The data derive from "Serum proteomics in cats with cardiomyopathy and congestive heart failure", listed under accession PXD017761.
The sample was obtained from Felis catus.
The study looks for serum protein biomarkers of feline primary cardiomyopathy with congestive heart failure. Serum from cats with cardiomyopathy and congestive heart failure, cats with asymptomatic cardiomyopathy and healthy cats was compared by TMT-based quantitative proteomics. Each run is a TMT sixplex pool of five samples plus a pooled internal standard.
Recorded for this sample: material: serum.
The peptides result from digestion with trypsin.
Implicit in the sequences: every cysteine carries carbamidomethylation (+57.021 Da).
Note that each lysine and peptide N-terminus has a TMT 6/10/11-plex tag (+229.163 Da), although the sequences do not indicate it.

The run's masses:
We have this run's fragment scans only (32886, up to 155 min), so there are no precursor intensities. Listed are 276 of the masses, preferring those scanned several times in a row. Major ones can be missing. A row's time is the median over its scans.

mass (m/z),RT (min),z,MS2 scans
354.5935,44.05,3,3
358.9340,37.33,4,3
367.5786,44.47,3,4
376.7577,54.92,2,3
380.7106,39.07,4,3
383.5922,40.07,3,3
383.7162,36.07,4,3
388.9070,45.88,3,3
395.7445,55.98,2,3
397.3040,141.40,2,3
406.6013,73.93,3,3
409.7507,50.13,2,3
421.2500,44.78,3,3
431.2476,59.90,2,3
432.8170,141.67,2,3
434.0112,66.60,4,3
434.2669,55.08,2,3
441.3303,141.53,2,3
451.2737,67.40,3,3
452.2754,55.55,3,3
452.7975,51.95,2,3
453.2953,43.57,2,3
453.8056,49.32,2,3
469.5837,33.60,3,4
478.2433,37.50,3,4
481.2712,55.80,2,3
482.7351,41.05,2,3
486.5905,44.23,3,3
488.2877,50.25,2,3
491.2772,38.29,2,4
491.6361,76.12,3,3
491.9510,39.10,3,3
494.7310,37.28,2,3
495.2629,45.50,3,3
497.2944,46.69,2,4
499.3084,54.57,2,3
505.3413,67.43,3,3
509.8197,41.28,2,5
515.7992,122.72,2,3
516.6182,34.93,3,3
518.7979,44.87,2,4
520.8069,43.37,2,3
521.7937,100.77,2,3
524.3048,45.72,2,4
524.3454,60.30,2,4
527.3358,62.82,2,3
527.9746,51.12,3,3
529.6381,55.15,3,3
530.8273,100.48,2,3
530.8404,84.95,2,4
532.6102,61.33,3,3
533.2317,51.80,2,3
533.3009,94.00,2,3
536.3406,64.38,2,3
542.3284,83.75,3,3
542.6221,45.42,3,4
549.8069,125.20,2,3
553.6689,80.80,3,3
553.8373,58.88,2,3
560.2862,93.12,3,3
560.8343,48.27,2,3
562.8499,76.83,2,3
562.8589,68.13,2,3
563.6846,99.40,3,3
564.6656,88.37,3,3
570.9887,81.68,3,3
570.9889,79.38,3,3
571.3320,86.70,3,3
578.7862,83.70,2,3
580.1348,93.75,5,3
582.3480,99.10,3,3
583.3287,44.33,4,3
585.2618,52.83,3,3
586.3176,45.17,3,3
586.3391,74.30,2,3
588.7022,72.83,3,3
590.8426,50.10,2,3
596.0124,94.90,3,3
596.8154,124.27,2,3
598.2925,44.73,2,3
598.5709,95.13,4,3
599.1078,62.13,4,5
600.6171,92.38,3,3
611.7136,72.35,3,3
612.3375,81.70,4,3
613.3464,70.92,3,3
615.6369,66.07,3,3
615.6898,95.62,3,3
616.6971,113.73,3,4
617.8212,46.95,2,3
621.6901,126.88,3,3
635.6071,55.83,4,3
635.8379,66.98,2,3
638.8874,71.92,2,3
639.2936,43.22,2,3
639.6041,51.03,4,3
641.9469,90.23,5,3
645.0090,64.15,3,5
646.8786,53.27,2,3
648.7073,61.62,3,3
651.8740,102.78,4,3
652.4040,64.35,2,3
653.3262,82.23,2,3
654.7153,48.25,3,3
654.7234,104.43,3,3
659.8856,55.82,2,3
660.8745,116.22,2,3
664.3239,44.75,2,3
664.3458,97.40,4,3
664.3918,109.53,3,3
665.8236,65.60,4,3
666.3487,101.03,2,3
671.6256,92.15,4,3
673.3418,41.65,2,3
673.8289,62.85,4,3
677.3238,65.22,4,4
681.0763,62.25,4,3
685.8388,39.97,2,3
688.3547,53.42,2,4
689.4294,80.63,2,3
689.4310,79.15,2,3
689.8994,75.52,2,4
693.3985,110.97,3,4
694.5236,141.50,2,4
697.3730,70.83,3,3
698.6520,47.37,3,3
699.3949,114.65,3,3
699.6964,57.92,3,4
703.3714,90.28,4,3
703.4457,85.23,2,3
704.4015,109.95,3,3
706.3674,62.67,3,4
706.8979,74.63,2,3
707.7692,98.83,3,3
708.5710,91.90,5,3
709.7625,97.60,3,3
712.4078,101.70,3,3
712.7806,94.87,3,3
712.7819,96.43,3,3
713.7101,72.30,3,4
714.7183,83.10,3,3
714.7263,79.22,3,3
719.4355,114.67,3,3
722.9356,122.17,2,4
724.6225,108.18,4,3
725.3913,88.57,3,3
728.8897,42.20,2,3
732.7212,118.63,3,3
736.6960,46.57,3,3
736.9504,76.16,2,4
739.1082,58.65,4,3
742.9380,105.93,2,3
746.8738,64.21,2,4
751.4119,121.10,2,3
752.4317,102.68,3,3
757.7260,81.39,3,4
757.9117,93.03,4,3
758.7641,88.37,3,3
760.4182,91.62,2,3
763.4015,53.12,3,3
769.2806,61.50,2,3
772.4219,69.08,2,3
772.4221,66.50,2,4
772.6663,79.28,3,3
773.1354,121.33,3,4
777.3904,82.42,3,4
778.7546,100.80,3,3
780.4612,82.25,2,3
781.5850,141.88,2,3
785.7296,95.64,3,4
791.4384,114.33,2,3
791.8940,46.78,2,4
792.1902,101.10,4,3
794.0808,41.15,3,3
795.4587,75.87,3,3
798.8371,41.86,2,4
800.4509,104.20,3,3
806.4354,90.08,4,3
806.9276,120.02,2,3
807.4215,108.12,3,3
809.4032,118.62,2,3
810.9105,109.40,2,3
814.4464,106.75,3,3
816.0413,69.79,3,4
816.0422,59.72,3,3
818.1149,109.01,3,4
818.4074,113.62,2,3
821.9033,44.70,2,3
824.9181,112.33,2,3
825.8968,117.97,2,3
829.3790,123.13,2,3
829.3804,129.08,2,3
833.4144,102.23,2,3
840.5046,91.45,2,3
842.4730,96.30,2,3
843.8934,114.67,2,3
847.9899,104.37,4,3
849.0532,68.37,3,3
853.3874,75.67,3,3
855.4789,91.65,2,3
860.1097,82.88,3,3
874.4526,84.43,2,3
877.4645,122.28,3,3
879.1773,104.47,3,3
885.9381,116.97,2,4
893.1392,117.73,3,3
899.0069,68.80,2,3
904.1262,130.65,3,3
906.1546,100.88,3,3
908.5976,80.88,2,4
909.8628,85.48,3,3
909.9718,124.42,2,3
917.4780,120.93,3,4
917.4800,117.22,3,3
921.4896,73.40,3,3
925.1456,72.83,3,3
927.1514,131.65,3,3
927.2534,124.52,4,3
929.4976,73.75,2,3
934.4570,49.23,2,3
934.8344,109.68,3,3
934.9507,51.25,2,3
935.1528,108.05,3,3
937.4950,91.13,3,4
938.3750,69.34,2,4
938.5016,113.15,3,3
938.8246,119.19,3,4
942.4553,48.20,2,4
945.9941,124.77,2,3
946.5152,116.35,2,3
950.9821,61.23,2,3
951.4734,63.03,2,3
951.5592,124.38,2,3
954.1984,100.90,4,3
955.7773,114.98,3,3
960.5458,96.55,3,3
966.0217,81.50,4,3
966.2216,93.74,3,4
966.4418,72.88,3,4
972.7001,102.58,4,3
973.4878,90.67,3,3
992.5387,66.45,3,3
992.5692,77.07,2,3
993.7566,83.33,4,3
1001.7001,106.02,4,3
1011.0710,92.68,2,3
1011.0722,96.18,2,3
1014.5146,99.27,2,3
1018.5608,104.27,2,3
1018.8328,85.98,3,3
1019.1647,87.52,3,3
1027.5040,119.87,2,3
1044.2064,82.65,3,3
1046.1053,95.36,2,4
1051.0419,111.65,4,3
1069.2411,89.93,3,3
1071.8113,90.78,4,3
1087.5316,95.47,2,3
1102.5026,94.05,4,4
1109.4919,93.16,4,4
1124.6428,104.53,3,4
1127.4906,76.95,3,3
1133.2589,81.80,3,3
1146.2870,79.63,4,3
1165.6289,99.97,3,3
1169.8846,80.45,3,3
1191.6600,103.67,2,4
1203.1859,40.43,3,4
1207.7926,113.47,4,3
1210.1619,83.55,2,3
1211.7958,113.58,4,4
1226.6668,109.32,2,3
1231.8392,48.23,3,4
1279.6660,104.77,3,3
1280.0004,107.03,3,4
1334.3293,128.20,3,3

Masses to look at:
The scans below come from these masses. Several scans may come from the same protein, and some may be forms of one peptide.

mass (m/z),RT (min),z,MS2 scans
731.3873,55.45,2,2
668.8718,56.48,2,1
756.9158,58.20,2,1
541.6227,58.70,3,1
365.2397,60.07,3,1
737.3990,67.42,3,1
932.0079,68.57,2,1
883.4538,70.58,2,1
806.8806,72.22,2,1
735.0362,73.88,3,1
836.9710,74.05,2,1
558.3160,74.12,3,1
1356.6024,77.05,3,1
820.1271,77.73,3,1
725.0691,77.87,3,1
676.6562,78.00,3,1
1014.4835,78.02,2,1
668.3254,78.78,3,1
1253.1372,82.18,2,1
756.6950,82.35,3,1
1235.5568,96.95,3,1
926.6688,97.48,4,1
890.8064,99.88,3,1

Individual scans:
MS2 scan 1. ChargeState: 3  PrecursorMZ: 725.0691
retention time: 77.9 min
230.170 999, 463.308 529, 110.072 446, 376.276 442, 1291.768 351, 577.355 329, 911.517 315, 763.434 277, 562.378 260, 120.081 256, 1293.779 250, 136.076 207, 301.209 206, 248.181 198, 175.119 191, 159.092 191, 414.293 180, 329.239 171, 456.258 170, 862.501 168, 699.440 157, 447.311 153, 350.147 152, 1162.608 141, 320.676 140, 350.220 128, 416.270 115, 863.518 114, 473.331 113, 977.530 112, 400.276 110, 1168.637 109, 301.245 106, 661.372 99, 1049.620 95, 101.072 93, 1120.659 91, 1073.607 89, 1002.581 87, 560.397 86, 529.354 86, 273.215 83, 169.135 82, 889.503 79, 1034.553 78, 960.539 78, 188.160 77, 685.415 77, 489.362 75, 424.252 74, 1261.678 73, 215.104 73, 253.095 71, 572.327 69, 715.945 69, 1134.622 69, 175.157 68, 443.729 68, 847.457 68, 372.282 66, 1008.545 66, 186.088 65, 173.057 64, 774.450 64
Plausible peptides:
* ALYWVDGQVPDHVSK via the M+1 peak - 0.99
Assigned peaks: 101.07 [Q immonium], 110.07 [H immonium], 136.08 [Y immonium], 159.09 [W immonium], 173.06 [internal DG], 186.09 [internal GQ], 215.10 [internal VD], 230.17 [tag ion], 253.10 [internal DH], 273.22 [a1], 301.21 [b1], 350.15 [internal YW], 350.22 [y4^2], 376.28 [y1], 414.29 [b2], 456.26 [y6^2], 463.31 [y2], 562.38 [y3], 577.36 [b3], 699.44 [y4], 763.43 [b4], 862.50 [b5], 911.52 [y6], 977.53 [b6], 1034.55 [b7], 1134.62 [a8], 1162.61 [b8], 1261.68 [b9]

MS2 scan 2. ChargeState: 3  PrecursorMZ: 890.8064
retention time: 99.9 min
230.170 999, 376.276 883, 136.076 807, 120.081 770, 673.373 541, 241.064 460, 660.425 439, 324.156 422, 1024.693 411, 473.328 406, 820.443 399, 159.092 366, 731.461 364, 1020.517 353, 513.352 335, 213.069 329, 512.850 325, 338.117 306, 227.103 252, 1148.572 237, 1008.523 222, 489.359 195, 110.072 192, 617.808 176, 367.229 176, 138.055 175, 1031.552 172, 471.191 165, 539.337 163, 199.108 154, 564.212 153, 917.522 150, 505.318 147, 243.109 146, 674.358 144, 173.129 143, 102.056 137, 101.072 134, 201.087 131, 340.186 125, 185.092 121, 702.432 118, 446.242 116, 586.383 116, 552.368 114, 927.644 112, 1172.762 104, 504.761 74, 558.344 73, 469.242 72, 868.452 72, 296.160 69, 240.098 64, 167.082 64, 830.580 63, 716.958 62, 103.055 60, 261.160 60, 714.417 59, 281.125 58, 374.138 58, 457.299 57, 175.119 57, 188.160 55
Plausible peptides:
* NLTDFAEQYSLQNWAGNLK - 0.99
Assigned peaks: 101.07 [Q immonium], 102.06 [E immonium], 120.08 [F immonium], 136.08 [Y immonium], 159.09 [W immonium], 230.17 [tag ion], 243.11 [internal AGN], 376.28 [y1], 457.30 [b2], 489.36 [y2], 558.34 [b3], 586.38 [y3-17], 660.43 [y4], 673.37 [b4], 731.46 [y5], 820.44 [b5], 1020.52 [b7], 1148.57 [b8]

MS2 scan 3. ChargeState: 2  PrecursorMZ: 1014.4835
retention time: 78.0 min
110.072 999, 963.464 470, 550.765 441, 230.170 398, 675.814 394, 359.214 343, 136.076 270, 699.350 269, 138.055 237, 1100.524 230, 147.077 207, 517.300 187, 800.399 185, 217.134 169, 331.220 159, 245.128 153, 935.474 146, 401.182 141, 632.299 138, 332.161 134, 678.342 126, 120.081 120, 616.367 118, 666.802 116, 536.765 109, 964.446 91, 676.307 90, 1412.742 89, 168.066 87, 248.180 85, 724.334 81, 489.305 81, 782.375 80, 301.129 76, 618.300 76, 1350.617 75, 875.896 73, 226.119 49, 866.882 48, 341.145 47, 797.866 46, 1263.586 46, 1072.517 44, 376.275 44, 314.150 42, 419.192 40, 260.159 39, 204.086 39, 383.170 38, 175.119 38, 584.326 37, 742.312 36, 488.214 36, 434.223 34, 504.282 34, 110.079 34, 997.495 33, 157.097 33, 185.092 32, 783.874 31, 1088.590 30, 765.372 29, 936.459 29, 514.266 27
Plausible peptides:
* EPQDTYHYSPFSSLQ - 0.99
Assigned peaks: 110.07 [H immonium], 120.08 [F immonium], 136.08 [Y immonium], 147.08 [y1], 157.10 [internal SP-28], 185.09 [internal SP], 217.13 [internal PF-28], 226.12 [internal PQ], 230.17 [tag ion], 245.13 [internal PF], 260.16 [y2], 301.13 [internal YH], 314.15 [internal SPF-18], 331.22 [a1], 332.16 [internal SPF], 341.15 [internal PQD], 359.21 [b1], 419.19 [internal SPFS], 434.22 [y4], 550.77 [b7^2], 584.33 [b3], 632.30 [b8^2], 666.80 [b9-18^2], 675.81 [b9^2], 678.34 [y6], 699.35 [b4], 724.33 [b10^2], 742.31 [internal PQDTYH], 765.37 [y7], 797.87 [b11^2], 800.40 [b5], 875.90 [b13-18^2], 935.47 [a6], 963.46 [b6], 1100.52 [b7], 1263.59 [b8], 1350.62 [b9]

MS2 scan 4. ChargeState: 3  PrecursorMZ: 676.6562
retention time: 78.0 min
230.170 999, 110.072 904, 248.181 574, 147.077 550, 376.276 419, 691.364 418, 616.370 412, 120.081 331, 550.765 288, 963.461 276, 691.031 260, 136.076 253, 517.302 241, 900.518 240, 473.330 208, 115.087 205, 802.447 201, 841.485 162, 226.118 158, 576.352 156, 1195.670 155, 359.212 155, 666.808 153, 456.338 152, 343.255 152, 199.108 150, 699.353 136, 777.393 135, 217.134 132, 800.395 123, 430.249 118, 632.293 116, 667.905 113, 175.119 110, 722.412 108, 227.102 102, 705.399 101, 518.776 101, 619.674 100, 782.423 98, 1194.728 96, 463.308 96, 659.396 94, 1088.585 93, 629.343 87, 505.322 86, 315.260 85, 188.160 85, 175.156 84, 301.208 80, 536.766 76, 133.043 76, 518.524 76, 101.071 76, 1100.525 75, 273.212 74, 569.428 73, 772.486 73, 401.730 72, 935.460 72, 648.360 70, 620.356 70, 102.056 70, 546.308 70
Same neutral mass as scan 3, in a different charge state and at about the same time. Shared peaks include scan 3's b1, b4, b5, b6, b7, b7^2, b8^2 and y1.
Plausible peptides:
* EPQDTYHYSPFSSLQ - 0.99
Assigned peaks: 101.07 [Q immonium], 102.06 [E immonium], 110.07 [H immonium], 120.08 [F immonium], 136.08 [Y immonium], 147.08 [y1], 230.17 [tag ion], 359.21 [b1], 550.77 [b7^2], 632.29 [b8^2], 666.81 [b9-18^2], 699.35 [b4], 800.40 [b5], 963.46 [b6], 1100.53 [b7]

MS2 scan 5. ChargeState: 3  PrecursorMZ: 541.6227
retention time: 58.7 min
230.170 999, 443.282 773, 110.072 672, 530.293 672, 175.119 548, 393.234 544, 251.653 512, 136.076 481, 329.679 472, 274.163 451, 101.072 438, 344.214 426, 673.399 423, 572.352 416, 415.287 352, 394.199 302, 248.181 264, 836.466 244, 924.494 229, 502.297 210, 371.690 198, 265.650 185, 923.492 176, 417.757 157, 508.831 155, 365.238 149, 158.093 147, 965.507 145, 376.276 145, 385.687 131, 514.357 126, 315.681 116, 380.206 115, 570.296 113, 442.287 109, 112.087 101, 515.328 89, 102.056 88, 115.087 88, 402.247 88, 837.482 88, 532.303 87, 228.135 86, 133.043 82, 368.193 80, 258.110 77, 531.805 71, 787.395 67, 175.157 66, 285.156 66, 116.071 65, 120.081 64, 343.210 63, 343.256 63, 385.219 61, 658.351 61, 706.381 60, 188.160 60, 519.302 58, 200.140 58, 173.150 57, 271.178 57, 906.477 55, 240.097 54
Plausible peptides:
* YHQEYTGLNLR - 0.99
Assigned peaks: 101.07 [Q immonium], 102.06 [E immonium], 110.07 [H immonium], 112.09 [R-17 immonium], 136.08 [Y immonium], 158.09 [y1-17], 175.12 [y1], 200.14 [internal LN-28], 228.14 [internal LN], 230.17 [tag ion], 240.10 [internal QE-18], 258.11 [internal QE], 265.65 [b2^2], 271.18 [y2-17], 285.16 [internal GLN], 329.68 [b3^2], 365.24 [a1], 385.22 [y3-17], 385.69 [b4-17^2], 393.23 [b1], 394.20 [b4^2], 402.25 [y3], 502.30 [a2], 515.33 [y4], 530.29 [b2], 572.35 [y5], 658.35 [b3], 673.40 [y6], 787.40 [b4], 836.47 [y7], 965.51 [y8]

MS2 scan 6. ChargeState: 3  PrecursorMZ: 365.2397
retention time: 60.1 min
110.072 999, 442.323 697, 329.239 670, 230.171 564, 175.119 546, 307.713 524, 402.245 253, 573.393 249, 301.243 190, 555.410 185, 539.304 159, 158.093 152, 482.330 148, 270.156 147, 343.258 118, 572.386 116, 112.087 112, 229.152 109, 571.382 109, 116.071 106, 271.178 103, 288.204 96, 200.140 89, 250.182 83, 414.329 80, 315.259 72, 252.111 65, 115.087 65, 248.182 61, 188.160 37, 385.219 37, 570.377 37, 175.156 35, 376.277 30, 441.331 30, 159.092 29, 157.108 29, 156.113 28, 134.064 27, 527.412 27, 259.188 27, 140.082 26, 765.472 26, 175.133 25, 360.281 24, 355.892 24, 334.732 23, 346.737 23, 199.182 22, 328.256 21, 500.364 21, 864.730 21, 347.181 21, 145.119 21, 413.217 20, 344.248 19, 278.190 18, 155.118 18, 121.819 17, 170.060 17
Plausible peptides:
* VLLHNLR - 0.99
Assigned peaks: 110.07 [H immonium], 112.09 [R-17 immonium], 157.11 [y1-18], 158.09 [y1-17], 175.12 [y1], 230.17 [tag ion], 252.11 [internal HN], 270.16 [y4^2], 271.18 [y2-17], 288.20 [y2], 301.24 [a1], 329.24 [b1], 346.74 [b4^2], 385.22 [y3-17], 402.25 [y3], 414.33 [a2], 442.32 [b2], 527.41 [a3], 539.30 [y4], 555.41 [b3], 765.47 [y6]

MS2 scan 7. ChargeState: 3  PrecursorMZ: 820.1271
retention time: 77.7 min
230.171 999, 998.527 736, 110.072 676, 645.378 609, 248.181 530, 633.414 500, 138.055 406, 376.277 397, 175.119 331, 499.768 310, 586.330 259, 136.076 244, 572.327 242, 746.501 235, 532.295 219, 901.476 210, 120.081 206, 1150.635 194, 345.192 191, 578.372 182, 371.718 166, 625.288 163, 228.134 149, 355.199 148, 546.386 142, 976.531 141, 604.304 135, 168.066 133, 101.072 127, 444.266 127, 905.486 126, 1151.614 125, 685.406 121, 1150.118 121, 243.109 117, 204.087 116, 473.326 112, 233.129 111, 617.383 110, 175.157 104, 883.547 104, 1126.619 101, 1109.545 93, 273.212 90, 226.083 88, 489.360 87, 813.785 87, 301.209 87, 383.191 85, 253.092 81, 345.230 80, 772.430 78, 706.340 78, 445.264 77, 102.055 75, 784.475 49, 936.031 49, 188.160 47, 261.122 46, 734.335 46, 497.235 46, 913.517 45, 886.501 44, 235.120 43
Plausible peptides:
* ASGSLPYAQNLQDHLSGLK via the M+1 peak - 0.98
Assigned peaks: 101.07 [Q immonium], 110.07 [H immonium], 136.08 [Y immonium], 230.17 [tag ion], 273.21 [a1], 301.21 [b1], 355.20 [internal GSLP], 376.28 [y1], 445.26 [b3], 489.36 [y2], 532.30 [b4], 546.39 [y3], 617.38 [a5], 633.41 [y4], 645.38 [b5], 746.50 [y5], 813.79 [precursor-18^3], 883.55 [y6], 905.49 [b7], 976.53 [b8], 998.53 [y16-17^2]

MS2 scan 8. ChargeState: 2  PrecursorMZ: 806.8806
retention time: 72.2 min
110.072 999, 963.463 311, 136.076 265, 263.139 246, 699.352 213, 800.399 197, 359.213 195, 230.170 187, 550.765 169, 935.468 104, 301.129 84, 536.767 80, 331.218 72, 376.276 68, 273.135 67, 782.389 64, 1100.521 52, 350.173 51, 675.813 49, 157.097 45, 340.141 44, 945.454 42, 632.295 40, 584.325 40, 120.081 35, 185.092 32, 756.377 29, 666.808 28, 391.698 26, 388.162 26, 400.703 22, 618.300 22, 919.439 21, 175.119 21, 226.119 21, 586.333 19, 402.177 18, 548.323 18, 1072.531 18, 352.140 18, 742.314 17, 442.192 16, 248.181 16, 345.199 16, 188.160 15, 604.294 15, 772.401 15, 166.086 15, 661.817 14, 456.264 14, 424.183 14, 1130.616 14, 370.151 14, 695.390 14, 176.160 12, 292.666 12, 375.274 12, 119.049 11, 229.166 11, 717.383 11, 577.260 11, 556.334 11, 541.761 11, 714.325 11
Compared with scan 4, the neutral mass is about 415.20 Da lighter. Recurring here: that scan's b1, b4, b5, b6, b7, b7^2 and b8^2.
Plausible peptides:
* EPQDTYHYSPF - 0.99
Assigned peaks: 110.07 [H immonium], 120.08 [F immonium], 136.08 [Y immonium], 157.10 [internal SP-28], 166.09 [y1], 185.09 [internal SP], 226.12 [internal PQ], 230.17 [tag ion], 263.14 [y2], 273.14 [internal YH-28], 301.13 [internal YH], 331.22 [a1], 350.17 [y3], 359.21 [b1], 370.15 [internal HYS-18], 388.16 [internal HYS], 402.18 [internal TYH], 442.19 [internal PQDT], 456.26 [b2], 541.76 [b7-18^2], 550.77 [b7^2], 556.33 [a3], 584.33 [b3], 632.30 [b8^2], 666.81 [b9-18^2], 675.81 [b9^2], 699.35 [b4], 742.31 [internal PQDTYH], 772.40 [a5], 782.39 [b5-18], 800.40 [b5], 935.47 [a6], 945.45 [b6-18], 963.46 [b6], 1072.53 [a7], 1100.52 [b7]

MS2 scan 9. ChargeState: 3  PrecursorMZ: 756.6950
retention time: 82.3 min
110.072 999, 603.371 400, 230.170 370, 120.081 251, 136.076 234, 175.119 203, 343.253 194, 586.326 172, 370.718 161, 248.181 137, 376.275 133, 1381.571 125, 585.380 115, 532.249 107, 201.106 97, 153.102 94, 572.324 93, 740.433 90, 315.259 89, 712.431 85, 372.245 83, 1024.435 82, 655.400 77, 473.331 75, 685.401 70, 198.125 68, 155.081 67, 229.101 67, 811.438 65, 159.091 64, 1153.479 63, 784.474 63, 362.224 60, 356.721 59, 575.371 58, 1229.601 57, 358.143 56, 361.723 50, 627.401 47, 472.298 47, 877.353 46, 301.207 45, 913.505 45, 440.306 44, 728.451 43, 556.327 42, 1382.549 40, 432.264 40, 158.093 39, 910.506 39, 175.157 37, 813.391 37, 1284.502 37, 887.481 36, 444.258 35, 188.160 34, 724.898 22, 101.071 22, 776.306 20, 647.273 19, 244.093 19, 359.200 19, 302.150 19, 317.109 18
Plausible peptides:
* IPYHFPMEFTEDNQDR - 0.99
Assigned peaks: 101.07 [Q immonium], 110.07 [H immonium], 120.08 [F immonium], 136.08 [Y immonium], 158.09 [y1-17], 175.12 [y1], 201.11 [internal PM-28], 229.10 [internal PM], 230.17 [tag ion], 244.09 [internal QD], 315.26 [a1], 343.25 [b1], 358.14 [internal PME], 370.72 [b4^2], 440.31 [b2], 444.26 [b5^2], 532.25 [y4], 575.37 [a3], 603.37 [b3], 647.27 [y5], 712.43 [a4], 740.43 [b4], 776.31 [y6], 877.35 [y7], 887.48 [b5], 1024.44 [y8], 1153.48 [y9], 1284.50 [y10], 1381.57 [y11]

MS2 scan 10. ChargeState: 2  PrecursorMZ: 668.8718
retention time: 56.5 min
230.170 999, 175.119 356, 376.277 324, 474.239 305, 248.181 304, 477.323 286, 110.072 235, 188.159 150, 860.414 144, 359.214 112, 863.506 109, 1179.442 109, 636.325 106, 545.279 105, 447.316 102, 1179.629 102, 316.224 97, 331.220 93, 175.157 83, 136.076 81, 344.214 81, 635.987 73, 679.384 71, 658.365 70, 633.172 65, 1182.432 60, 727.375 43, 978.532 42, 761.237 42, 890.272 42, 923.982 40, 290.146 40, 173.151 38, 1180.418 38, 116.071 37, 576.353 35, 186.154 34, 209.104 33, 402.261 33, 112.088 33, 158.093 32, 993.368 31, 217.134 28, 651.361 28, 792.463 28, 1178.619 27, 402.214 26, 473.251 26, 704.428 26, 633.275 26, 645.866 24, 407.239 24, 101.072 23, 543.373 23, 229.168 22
Plausible peptides:
* EDALSDTK - 0.99
Assigned peaks: 230.17 [tag ion], 331.22 [a1], 359.21 [b1], 376.28 [y1], 474.24 [b2], 477.32 [y2], 545.28 [b3], 658.37 [b4], 679.38 [y4], 792.46 [y5], 860.41 [b6], 863.51 [y6], 978.53 [y7]

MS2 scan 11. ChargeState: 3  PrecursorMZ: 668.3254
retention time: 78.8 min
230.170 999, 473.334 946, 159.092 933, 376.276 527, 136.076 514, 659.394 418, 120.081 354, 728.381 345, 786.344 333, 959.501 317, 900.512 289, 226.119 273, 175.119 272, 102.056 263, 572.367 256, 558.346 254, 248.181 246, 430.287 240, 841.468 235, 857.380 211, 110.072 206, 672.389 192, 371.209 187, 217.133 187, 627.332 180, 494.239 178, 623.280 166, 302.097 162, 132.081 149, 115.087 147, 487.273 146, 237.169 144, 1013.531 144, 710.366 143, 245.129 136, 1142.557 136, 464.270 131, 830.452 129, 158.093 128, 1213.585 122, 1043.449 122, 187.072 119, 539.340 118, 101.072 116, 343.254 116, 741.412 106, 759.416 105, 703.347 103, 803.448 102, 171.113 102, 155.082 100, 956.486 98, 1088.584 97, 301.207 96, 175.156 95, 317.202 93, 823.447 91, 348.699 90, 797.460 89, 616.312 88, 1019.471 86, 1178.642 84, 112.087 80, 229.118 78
Plausible peptides:
* SLQNSAEWAYESTMR via the M+1 peak - 0.99
Assigned peaks: 101.07 [Q immonium], 102.06 [E immonium], 112.09 [R-17 immonium], 136.08 [Y immonium], 158.09 [y1-17], 159.09 [W immonium], 175.12 [y1], 230.17 [tag ion], 317.20 [b1], 430.29 [b2], 494.24 [y4], 558.35 [b3], 623.28 [y5], 672.39 [b4], 741.41 [b5-18], 759.42 [b5], 786.34 [y6], 830.45 [b6], 857.38 [y7], 959.50 [b7], 1043.45 [y8]

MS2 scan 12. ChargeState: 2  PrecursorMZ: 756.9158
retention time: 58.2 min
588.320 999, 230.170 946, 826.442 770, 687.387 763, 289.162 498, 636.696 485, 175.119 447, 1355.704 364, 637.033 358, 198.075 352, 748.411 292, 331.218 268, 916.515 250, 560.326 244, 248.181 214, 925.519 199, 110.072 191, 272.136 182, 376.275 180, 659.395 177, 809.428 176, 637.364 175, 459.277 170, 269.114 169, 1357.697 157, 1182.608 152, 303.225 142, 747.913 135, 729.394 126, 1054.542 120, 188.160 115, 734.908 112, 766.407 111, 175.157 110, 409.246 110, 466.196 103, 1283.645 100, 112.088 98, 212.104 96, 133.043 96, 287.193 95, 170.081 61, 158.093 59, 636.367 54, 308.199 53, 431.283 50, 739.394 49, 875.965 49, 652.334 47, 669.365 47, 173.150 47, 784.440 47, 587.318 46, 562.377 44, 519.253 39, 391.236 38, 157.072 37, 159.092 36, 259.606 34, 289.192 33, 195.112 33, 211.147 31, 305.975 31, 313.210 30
Plausible peptides:
* TQEVPPLTENR - 0.99
Assigned peaks: 112.09 [R-17 immonium], 158.09 [y1-17], 175.12 [y1], 195.11 [internal PP], 230.17 [tag ion], 272.14 [y2-17], 289.16 [y2], 303.23 [a1], 308.20 [internal PPL], 331.22 [b1], 409.25 [internal PPLT], 431.28 [a2], 459.28 [b2], 519.25 [y4], 560.33 [a3], 588.32 [b3], 652.33 [internal PPLTEN], 659.40 [a4], 687.39 [b4], 729.39 [y6], 747.91 [precursor-18^2], 784.44 [b5], 826.44 [y7], 925.52 [y8], 1182.61 [y10]

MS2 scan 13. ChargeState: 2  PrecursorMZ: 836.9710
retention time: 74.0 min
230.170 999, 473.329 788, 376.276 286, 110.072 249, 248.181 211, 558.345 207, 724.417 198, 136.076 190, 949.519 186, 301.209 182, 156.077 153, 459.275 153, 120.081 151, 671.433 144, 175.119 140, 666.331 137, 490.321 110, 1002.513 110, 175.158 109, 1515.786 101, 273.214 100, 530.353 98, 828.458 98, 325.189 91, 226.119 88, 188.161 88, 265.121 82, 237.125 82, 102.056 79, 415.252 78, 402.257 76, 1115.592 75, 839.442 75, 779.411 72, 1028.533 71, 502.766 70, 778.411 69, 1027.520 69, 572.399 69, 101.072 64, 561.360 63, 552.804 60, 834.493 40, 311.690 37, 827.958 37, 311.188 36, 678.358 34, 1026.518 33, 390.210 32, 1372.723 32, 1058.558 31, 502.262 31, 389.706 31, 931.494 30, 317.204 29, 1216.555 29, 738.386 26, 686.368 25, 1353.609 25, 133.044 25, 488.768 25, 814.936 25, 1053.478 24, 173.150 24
Plausible peptides:
* ATGVLYDYANK - 0.99
Assigned peaks: 136.08 [Y immonium], 230.17 [tag ion], 273.21 [a1], 301.21 [b1], 376.28 [y1], 402.26 [b2], 459.28 [b3], 490.32 [y2], 530.35 [a4], 558.35 [b4], 561.36 [y3], 671.43 [b5], 678.36 [y10-17^2], 724.42 [y4], 827.96 [precursor-18^2], 828.46 [precursor-17^2], 834.49 [b6], 839.44 [y5], 931.49 [b7-18], 949.52 [b7], 1002.51 [y6], 1115.59 [y7], 1372.72 [y10]

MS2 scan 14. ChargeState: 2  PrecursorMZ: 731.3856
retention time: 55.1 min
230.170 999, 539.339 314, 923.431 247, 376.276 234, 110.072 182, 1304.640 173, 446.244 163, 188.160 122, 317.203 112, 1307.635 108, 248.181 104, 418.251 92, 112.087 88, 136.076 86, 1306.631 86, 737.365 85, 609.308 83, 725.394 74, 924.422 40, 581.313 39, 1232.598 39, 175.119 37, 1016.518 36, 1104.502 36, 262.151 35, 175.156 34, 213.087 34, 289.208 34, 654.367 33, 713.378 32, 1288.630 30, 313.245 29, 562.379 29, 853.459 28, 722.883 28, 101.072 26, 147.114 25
Plausible peptides:
* SEYQADYK - 0.99
Assigned peaks: 101.07 [Q immonium], 136.08 [Y immonium], 230.17 [tag ion], 289.21 [a1], 317.20 [b1], 376.28 [y1], 418.25 [a2], 446.24 [b2], 539.34 [y2], 581.31 [a3], 609.31 [b3], 654.37 [y3], 725.39 [y4], 737.37 [b4], 853.46 [y5], 923.43 [b6], 1016.52 [y6]

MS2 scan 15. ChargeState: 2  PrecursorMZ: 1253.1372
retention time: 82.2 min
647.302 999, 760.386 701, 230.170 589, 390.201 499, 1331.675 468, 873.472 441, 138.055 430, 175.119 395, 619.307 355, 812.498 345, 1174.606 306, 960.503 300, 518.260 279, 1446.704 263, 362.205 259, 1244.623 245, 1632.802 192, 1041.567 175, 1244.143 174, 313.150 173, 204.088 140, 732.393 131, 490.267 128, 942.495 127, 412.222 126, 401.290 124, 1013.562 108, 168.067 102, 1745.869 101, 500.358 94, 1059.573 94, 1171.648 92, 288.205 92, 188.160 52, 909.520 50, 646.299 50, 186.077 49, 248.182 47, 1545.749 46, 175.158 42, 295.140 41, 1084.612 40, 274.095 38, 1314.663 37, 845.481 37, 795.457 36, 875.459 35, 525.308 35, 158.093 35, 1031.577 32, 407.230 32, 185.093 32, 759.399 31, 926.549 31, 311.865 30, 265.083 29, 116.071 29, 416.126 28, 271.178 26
Plausible peptides:
* CQEILSVDCSASNPSQVLLR - 0.99
Assigned peaks: 158.09 [y1-17], 175.12 [y1], 185.09 [internal PS], 230.17 [tag ion], 271.18 [y2-17], 288.21 [y2], 295.14 [internal PSQ-18], 313.15 [internal PSQ], 362.21 [a1], 390.20 [b1], 401.29 [y3], 412.22 [internal PSQV], 490.27 [a2], 500.36 [y4], 518.26 [b2], 619.31 [a3], 647.30 [b3], 732.39 [a4], 760.39 [b4], 812.50 [y7], 845.48 [a5], 873.47 [b5], 909.52 [y8-17], 926.55 [y8], 942.50 [b6-18], 960.50 [b6], 1031.58 [a7], 1041.57 [b7-18], 1059.57 [b7], 1084.61 [y10], 1171.65 [y11], 1174.61 [b8], 1244.14 [precursor-18^2], 1244.62 [precursor-17^2], 1331.68 [y12], 1446.70 [y13], 1632.80 [y15]

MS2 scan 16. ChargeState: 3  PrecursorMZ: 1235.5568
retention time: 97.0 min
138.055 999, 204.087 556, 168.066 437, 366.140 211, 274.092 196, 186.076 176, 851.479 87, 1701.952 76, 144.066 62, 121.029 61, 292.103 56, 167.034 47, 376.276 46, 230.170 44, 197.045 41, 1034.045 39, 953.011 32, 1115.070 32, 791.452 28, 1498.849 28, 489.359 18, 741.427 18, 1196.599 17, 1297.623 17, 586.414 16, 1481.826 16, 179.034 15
Plausible peptides:
* MFN[Glycan:HexNAc4Hex5NeuAc2]TSSLLK via the M+1 peak - 0.90
Assigned peaks: 138.06 [ox HexNAc fragment], 144.07 [ox HexNAc fragment], 168.07 [ox HexNAc-2H2O], 186.08 [ox HexNAc-H2O], 204.09 [ox HexNAc], 230.17 [tag ion], 274.09 [ox NeuAc-H2O], 292.10 [ox NeuAc], 366.14 [ox HexHexNAc], 376.28 [y1], 489.36 [y2], 851.48 [Y1^2], 953.01 [Y2^2], 1034.05 [Y3^2], 1115.07 [Y4^2], 1498.85 [Y0], 1701.95 [Y1]

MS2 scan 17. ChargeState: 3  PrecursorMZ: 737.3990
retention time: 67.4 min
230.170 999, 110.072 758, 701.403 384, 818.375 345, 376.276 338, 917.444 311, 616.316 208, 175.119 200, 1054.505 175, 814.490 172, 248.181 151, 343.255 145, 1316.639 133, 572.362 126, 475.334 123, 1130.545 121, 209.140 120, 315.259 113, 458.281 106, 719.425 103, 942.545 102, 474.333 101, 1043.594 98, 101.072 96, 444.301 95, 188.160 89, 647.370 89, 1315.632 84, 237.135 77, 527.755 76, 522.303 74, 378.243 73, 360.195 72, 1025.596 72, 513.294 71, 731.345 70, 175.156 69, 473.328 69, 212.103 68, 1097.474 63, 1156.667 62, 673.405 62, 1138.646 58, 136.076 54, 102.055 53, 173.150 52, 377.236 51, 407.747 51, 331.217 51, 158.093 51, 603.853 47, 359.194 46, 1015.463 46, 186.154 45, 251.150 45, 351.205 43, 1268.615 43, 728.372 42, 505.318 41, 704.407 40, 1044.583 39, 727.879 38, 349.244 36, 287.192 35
Plausible peptides:
* TLQELQTLHVSDQNAQR - 0.99
Assigned peaks: 101.07 [Q immonium], 102.06 [E immonium], 110.07 [H immonium], 158.09 [y1-17], 175.12 [y1], 209.14 [internal HV-28], 230.17 [tag ion], 237.14 [internal HV], 251.15 [internal LH], 331.22 [b1], 444.30 [b2], 527.76 [y9^2], 572.36 [b3], 616.32 [y5], 647.37 [b9^2], 673.41 [a4], 701.40 [b4], 731.35 [y6], 814.49 [b5], 818.38 [y7], 917.44 [y8], 942.55 [b6], 1043.59 [b7], 1054.51 [y9], 1156.67 [b8]

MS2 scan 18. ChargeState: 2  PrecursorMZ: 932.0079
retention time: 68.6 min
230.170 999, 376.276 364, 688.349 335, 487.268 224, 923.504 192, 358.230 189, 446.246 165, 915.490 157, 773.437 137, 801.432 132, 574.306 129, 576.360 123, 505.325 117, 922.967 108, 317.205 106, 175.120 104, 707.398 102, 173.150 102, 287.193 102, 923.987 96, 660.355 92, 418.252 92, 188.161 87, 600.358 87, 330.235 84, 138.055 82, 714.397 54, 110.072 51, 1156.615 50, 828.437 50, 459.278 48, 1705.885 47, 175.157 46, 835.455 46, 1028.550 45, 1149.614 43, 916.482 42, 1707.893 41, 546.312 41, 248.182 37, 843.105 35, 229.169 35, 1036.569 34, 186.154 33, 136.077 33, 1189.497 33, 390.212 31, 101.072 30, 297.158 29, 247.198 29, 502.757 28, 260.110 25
Plausible peptides:
* QELNNSLQMAEK - 0.99
Assigned peaks: 101.07 [Q immonium], 230.17 [tag ion], 330.24 [a1], 358.23 [b1], 376.28 [y1], 459.28 [a2], 487.27 [b2], 505.33 [y2], 576.36 [y3], 600.36 [b3], 707.40 [y4], 714.40 [b4], 828.44 [b5], 835.46 [y5], 915.49 [b6], 923.50 [precursor-17^2], 1028.55 [b7], 1149.61 [y8], 1156.62 [b8]

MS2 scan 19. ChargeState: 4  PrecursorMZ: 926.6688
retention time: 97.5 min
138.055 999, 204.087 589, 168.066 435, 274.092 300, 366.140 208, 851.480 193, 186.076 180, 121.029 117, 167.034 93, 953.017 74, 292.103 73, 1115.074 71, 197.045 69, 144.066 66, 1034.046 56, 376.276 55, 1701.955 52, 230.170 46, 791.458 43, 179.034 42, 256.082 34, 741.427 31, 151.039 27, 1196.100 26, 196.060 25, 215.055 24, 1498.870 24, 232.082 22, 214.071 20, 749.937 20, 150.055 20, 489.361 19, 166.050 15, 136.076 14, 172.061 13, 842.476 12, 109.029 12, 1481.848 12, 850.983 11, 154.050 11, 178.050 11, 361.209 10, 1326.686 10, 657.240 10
Plausible peptides:
* MFN[Glycan:HexNAc4Hex5NeuAc2]TSSLLK - 0.90
Assigned peaks: 138.06 [ox HexNAc fragment], 144.07 [ox HexNAc fragment], 168.07 [ox HexNAc-2H2O], 186.08 [ox HexNAc-H2O], 204.09 [ox HexNAc], 230.17 [tag ion], 274.09 [ox NeuAc-H2O], 292.10 [ox NeuAc], 361.21 [b1], 366.14 [ox HexHexNAc], 376.28 [y1], 489.36 [y2], 657.24 [ox HexHexNAcNeuAc], 749.94 [Y0^2], 851.48 [Y1^2], 953.02 [Y2^2], 1034.05 [Y3^2], 1115.07 [Y4^2], 1196.10 [Y5^2], 1498.87 [Y0], 1701.96 [Y1]

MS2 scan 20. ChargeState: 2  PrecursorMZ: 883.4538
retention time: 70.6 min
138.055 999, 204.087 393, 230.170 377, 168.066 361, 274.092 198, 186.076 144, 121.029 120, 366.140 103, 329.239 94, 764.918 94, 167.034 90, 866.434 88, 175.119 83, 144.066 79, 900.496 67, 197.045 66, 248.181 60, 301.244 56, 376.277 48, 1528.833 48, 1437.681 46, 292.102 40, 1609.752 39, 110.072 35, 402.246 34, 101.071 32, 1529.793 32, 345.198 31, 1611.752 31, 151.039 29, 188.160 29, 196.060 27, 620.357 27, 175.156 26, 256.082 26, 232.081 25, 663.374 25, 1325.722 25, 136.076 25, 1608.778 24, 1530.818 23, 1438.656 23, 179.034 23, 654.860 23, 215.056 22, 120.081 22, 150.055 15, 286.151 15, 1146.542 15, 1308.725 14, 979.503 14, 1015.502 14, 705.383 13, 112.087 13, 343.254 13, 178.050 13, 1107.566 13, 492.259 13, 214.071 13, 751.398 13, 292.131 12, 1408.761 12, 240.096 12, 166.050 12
Plausible peptides:
* VYQMDIQQEVQR - 0.90
Assigned peaks: 101.07 [Q immonium], 112.09 [R-17 immonium], 136.08 [Y immonium], 175.12 [y1], 230.17 [tag ion], 286.15 [y2-17], 301.24 [a1], 329.24 [b1], 402.25 [y3], 620.36 [b3], 751.40 [b4], 866.43 [b5], 900.50 [y7], 979.50 [b6], 1015.50 [y8], 1107.57 [b7], 1146.54 [y9], 1437.68 [y11]

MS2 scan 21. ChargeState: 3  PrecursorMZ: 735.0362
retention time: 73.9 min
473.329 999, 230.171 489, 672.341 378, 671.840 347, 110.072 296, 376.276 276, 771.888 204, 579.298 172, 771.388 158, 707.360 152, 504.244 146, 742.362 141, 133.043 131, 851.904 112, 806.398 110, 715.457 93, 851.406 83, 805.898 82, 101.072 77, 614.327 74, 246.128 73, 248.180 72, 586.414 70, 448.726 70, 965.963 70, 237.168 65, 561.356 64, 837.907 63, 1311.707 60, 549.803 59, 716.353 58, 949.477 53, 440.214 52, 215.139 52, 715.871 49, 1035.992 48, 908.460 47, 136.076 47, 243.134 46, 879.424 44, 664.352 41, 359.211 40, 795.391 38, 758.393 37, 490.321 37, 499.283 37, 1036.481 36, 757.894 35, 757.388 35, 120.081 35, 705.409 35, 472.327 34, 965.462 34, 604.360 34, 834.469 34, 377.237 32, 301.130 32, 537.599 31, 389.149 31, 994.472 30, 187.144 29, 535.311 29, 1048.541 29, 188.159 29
Plausible peptides:
* SFDYHQFVDETNNK via the M+1 peak - 0.99
Assigned peaks: 101.07 [Q immonium], 110.07 [H immonium], 120.08 [F immonium], 136.08 [Y immonium], 230.17 [tag ion], 376.28 [y1], 440.21 [b5^2], 490.32 [y2], 504.24 [b6^2], 579.30 [b3], 604.36 [y3], 705.41 [y4], 742.36 [b4], 879.42 [b5], 949.48 [y6], 1048.54 [y7]

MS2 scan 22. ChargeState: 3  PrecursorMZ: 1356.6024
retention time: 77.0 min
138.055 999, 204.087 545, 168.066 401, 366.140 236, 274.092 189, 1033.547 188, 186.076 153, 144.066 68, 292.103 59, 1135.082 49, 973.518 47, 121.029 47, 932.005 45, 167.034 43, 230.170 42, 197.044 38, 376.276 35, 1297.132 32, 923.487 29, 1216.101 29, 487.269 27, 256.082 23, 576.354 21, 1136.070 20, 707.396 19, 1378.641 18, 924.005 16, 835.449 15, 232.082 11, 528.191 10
Plausible peptides:
* QELN[Glycan:HexNAc4Hex5NeuAc2]NSLQMAEK - 0.90
Assigned peaks: 138.06 [ox HexNAc fragment], 144.07 [ox HexNAc fragment], 168.07 [ox HexNAc-2H2O], 186.08 [ox HexNAc-H2O], 204.09 [ox HexNAc], 230.17 [tag ion], 274.09 [ox NeuAc-H2O], 292.10 [ox NeuAc], 366.14 [ox HexHexNAc], 376.28 [y1], 487.27 [b2], 528.19 [ox Hex2HexNAc], 576.35 [y3], 707.40 [y4], 835.45 [y5], 932.01 [Y0^2], 1033.55 [Y1^2], 1135.08 [Y2^2], 1216.10 [Y3^2], 1297.13 [Y4^2]

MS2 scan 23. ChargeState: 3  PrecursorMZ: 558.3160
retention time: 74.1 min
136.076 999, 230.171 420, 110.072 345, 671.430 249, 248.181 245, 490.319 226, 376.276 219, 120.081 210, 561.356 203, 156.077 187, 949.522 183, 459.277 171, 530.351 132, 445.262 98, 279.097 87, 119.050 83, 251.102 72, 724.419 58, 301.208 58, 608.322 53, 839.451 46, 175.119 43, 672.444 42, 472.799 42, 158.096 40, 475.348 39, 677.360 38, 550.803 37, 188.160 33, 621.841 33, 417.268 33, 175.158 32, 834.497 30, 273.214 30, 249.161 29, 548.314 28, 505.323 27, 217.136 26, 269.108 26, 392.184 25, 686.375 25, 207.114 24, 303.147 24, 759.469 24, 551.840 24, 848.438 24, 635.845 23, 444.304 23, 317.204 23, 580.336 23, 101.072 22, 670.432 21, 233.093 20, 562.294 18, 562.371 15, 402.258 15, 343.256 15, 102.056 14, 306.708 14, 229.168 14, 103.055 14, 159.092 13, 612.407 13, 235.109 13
Same neutral mass as scan 13, in a different charge state and at about the same time. Shared peaks include scan 13's b5, b6, b7, y1, y2, y3, y4 and y5.
Plausible peptides:
* ATGVLYDYANK - 0.99
Assigned peaks: 136.08 [Y immonium], 207.11 [internal YA-28], 230.17 [tag ion], 235.11 [internal YA], 251.10 [internal YD-28], 273.21 [a1], 279.10 [internal YD], 301.21 [b1], 376.28 [y1], 392.18 [internal LYD], 402.26 [b2], 459.28 [b3], 490.32 [y2], 561.36 [y3], 671.43 [b5], 724.42 [y4], 834.50 [b6], 839.45 [y5], 949.52 [b7]

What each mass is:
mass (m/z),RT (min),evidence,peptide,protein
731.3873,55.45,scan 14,SEYQADYK,APOB
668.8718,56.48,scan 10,EDALSDTK,CLU
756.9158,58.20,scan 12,TQEVPPLTENR,APOB
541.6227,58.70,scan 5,YHQEYTGLNLR,APOB
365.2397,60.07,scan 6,VLLHNLR,APOB
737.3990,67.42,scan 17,TLQELQTLHVSDQNAQR,APOB
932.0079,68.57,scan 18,QELNNSLQMAEK,CLU
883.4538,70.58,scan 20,VYQMDIQQEVQR,APOB
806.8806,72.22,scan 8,EPQDTYHYSPF,CLU
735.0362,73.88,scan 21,SFDYHQFVDETNNK via the M+1 peak,APOB
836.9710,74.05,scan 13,ATGVLYDYANK,APOB
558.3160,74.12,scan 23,ATGVLYDYANK,APOB
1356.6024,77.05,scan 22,QELN[Glycan:HexNAc4Hex5NeuAc2]NSLQMAEK,CLU
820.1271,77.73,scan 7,ASGSLPYAQNLQDHLSGLK via the M+1 peak,APOB
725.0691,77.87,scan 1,ALYWVDGQVPDHVSK via the M+1 peak,APOB
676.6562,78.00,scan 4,EPQDTYHYSPFSSLQ,CLU
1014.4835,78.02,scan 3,EPQDTYHYSPFSSLQ,CLU
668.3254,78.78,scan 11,SLQNSAEWAYESTMR via the M+1 peak,APOB
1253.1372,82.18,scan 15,CQEILSVDCSASNPSQVLLR,CLU
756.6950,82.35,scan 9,IPYHFPMEFTEDNQDR,a variant or close relative of CLU
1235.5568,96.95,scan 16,MFN[Glycan:HexNAc4Hex5NeuAc2]TSSLLK via the M+1 peak,CLU
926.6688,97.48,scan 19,MFN[Glycan:HexNAc4Hex5NeuAc2]TSSLLK,CLU
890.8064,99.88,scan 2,NLTDFAEQYSLQNWAGNLK,APOB

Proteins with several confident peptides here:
- Scans 1, 2, 5, 6, 7, 11, 12, 13, 14, 17, 20, 21 and 23: 12 peptides of Vitellogenin domain-containing protein (APOB, A0ABI7X5H2). These scans cover residues 323-339, 713-727, 945-955, 1236-1254, 1595-1602, 2291-2297, 2424-2437, 2518-2529, 2555-2573, 3947-3968 and 3977-3991 of its 4441 residues.
- Scans 3, 4, 8, 9, 10, 15, 16, 18, 19 and 22: 7 peptides of Clusterin (CLU, A0ABI7ZKA1) or of its close relatives.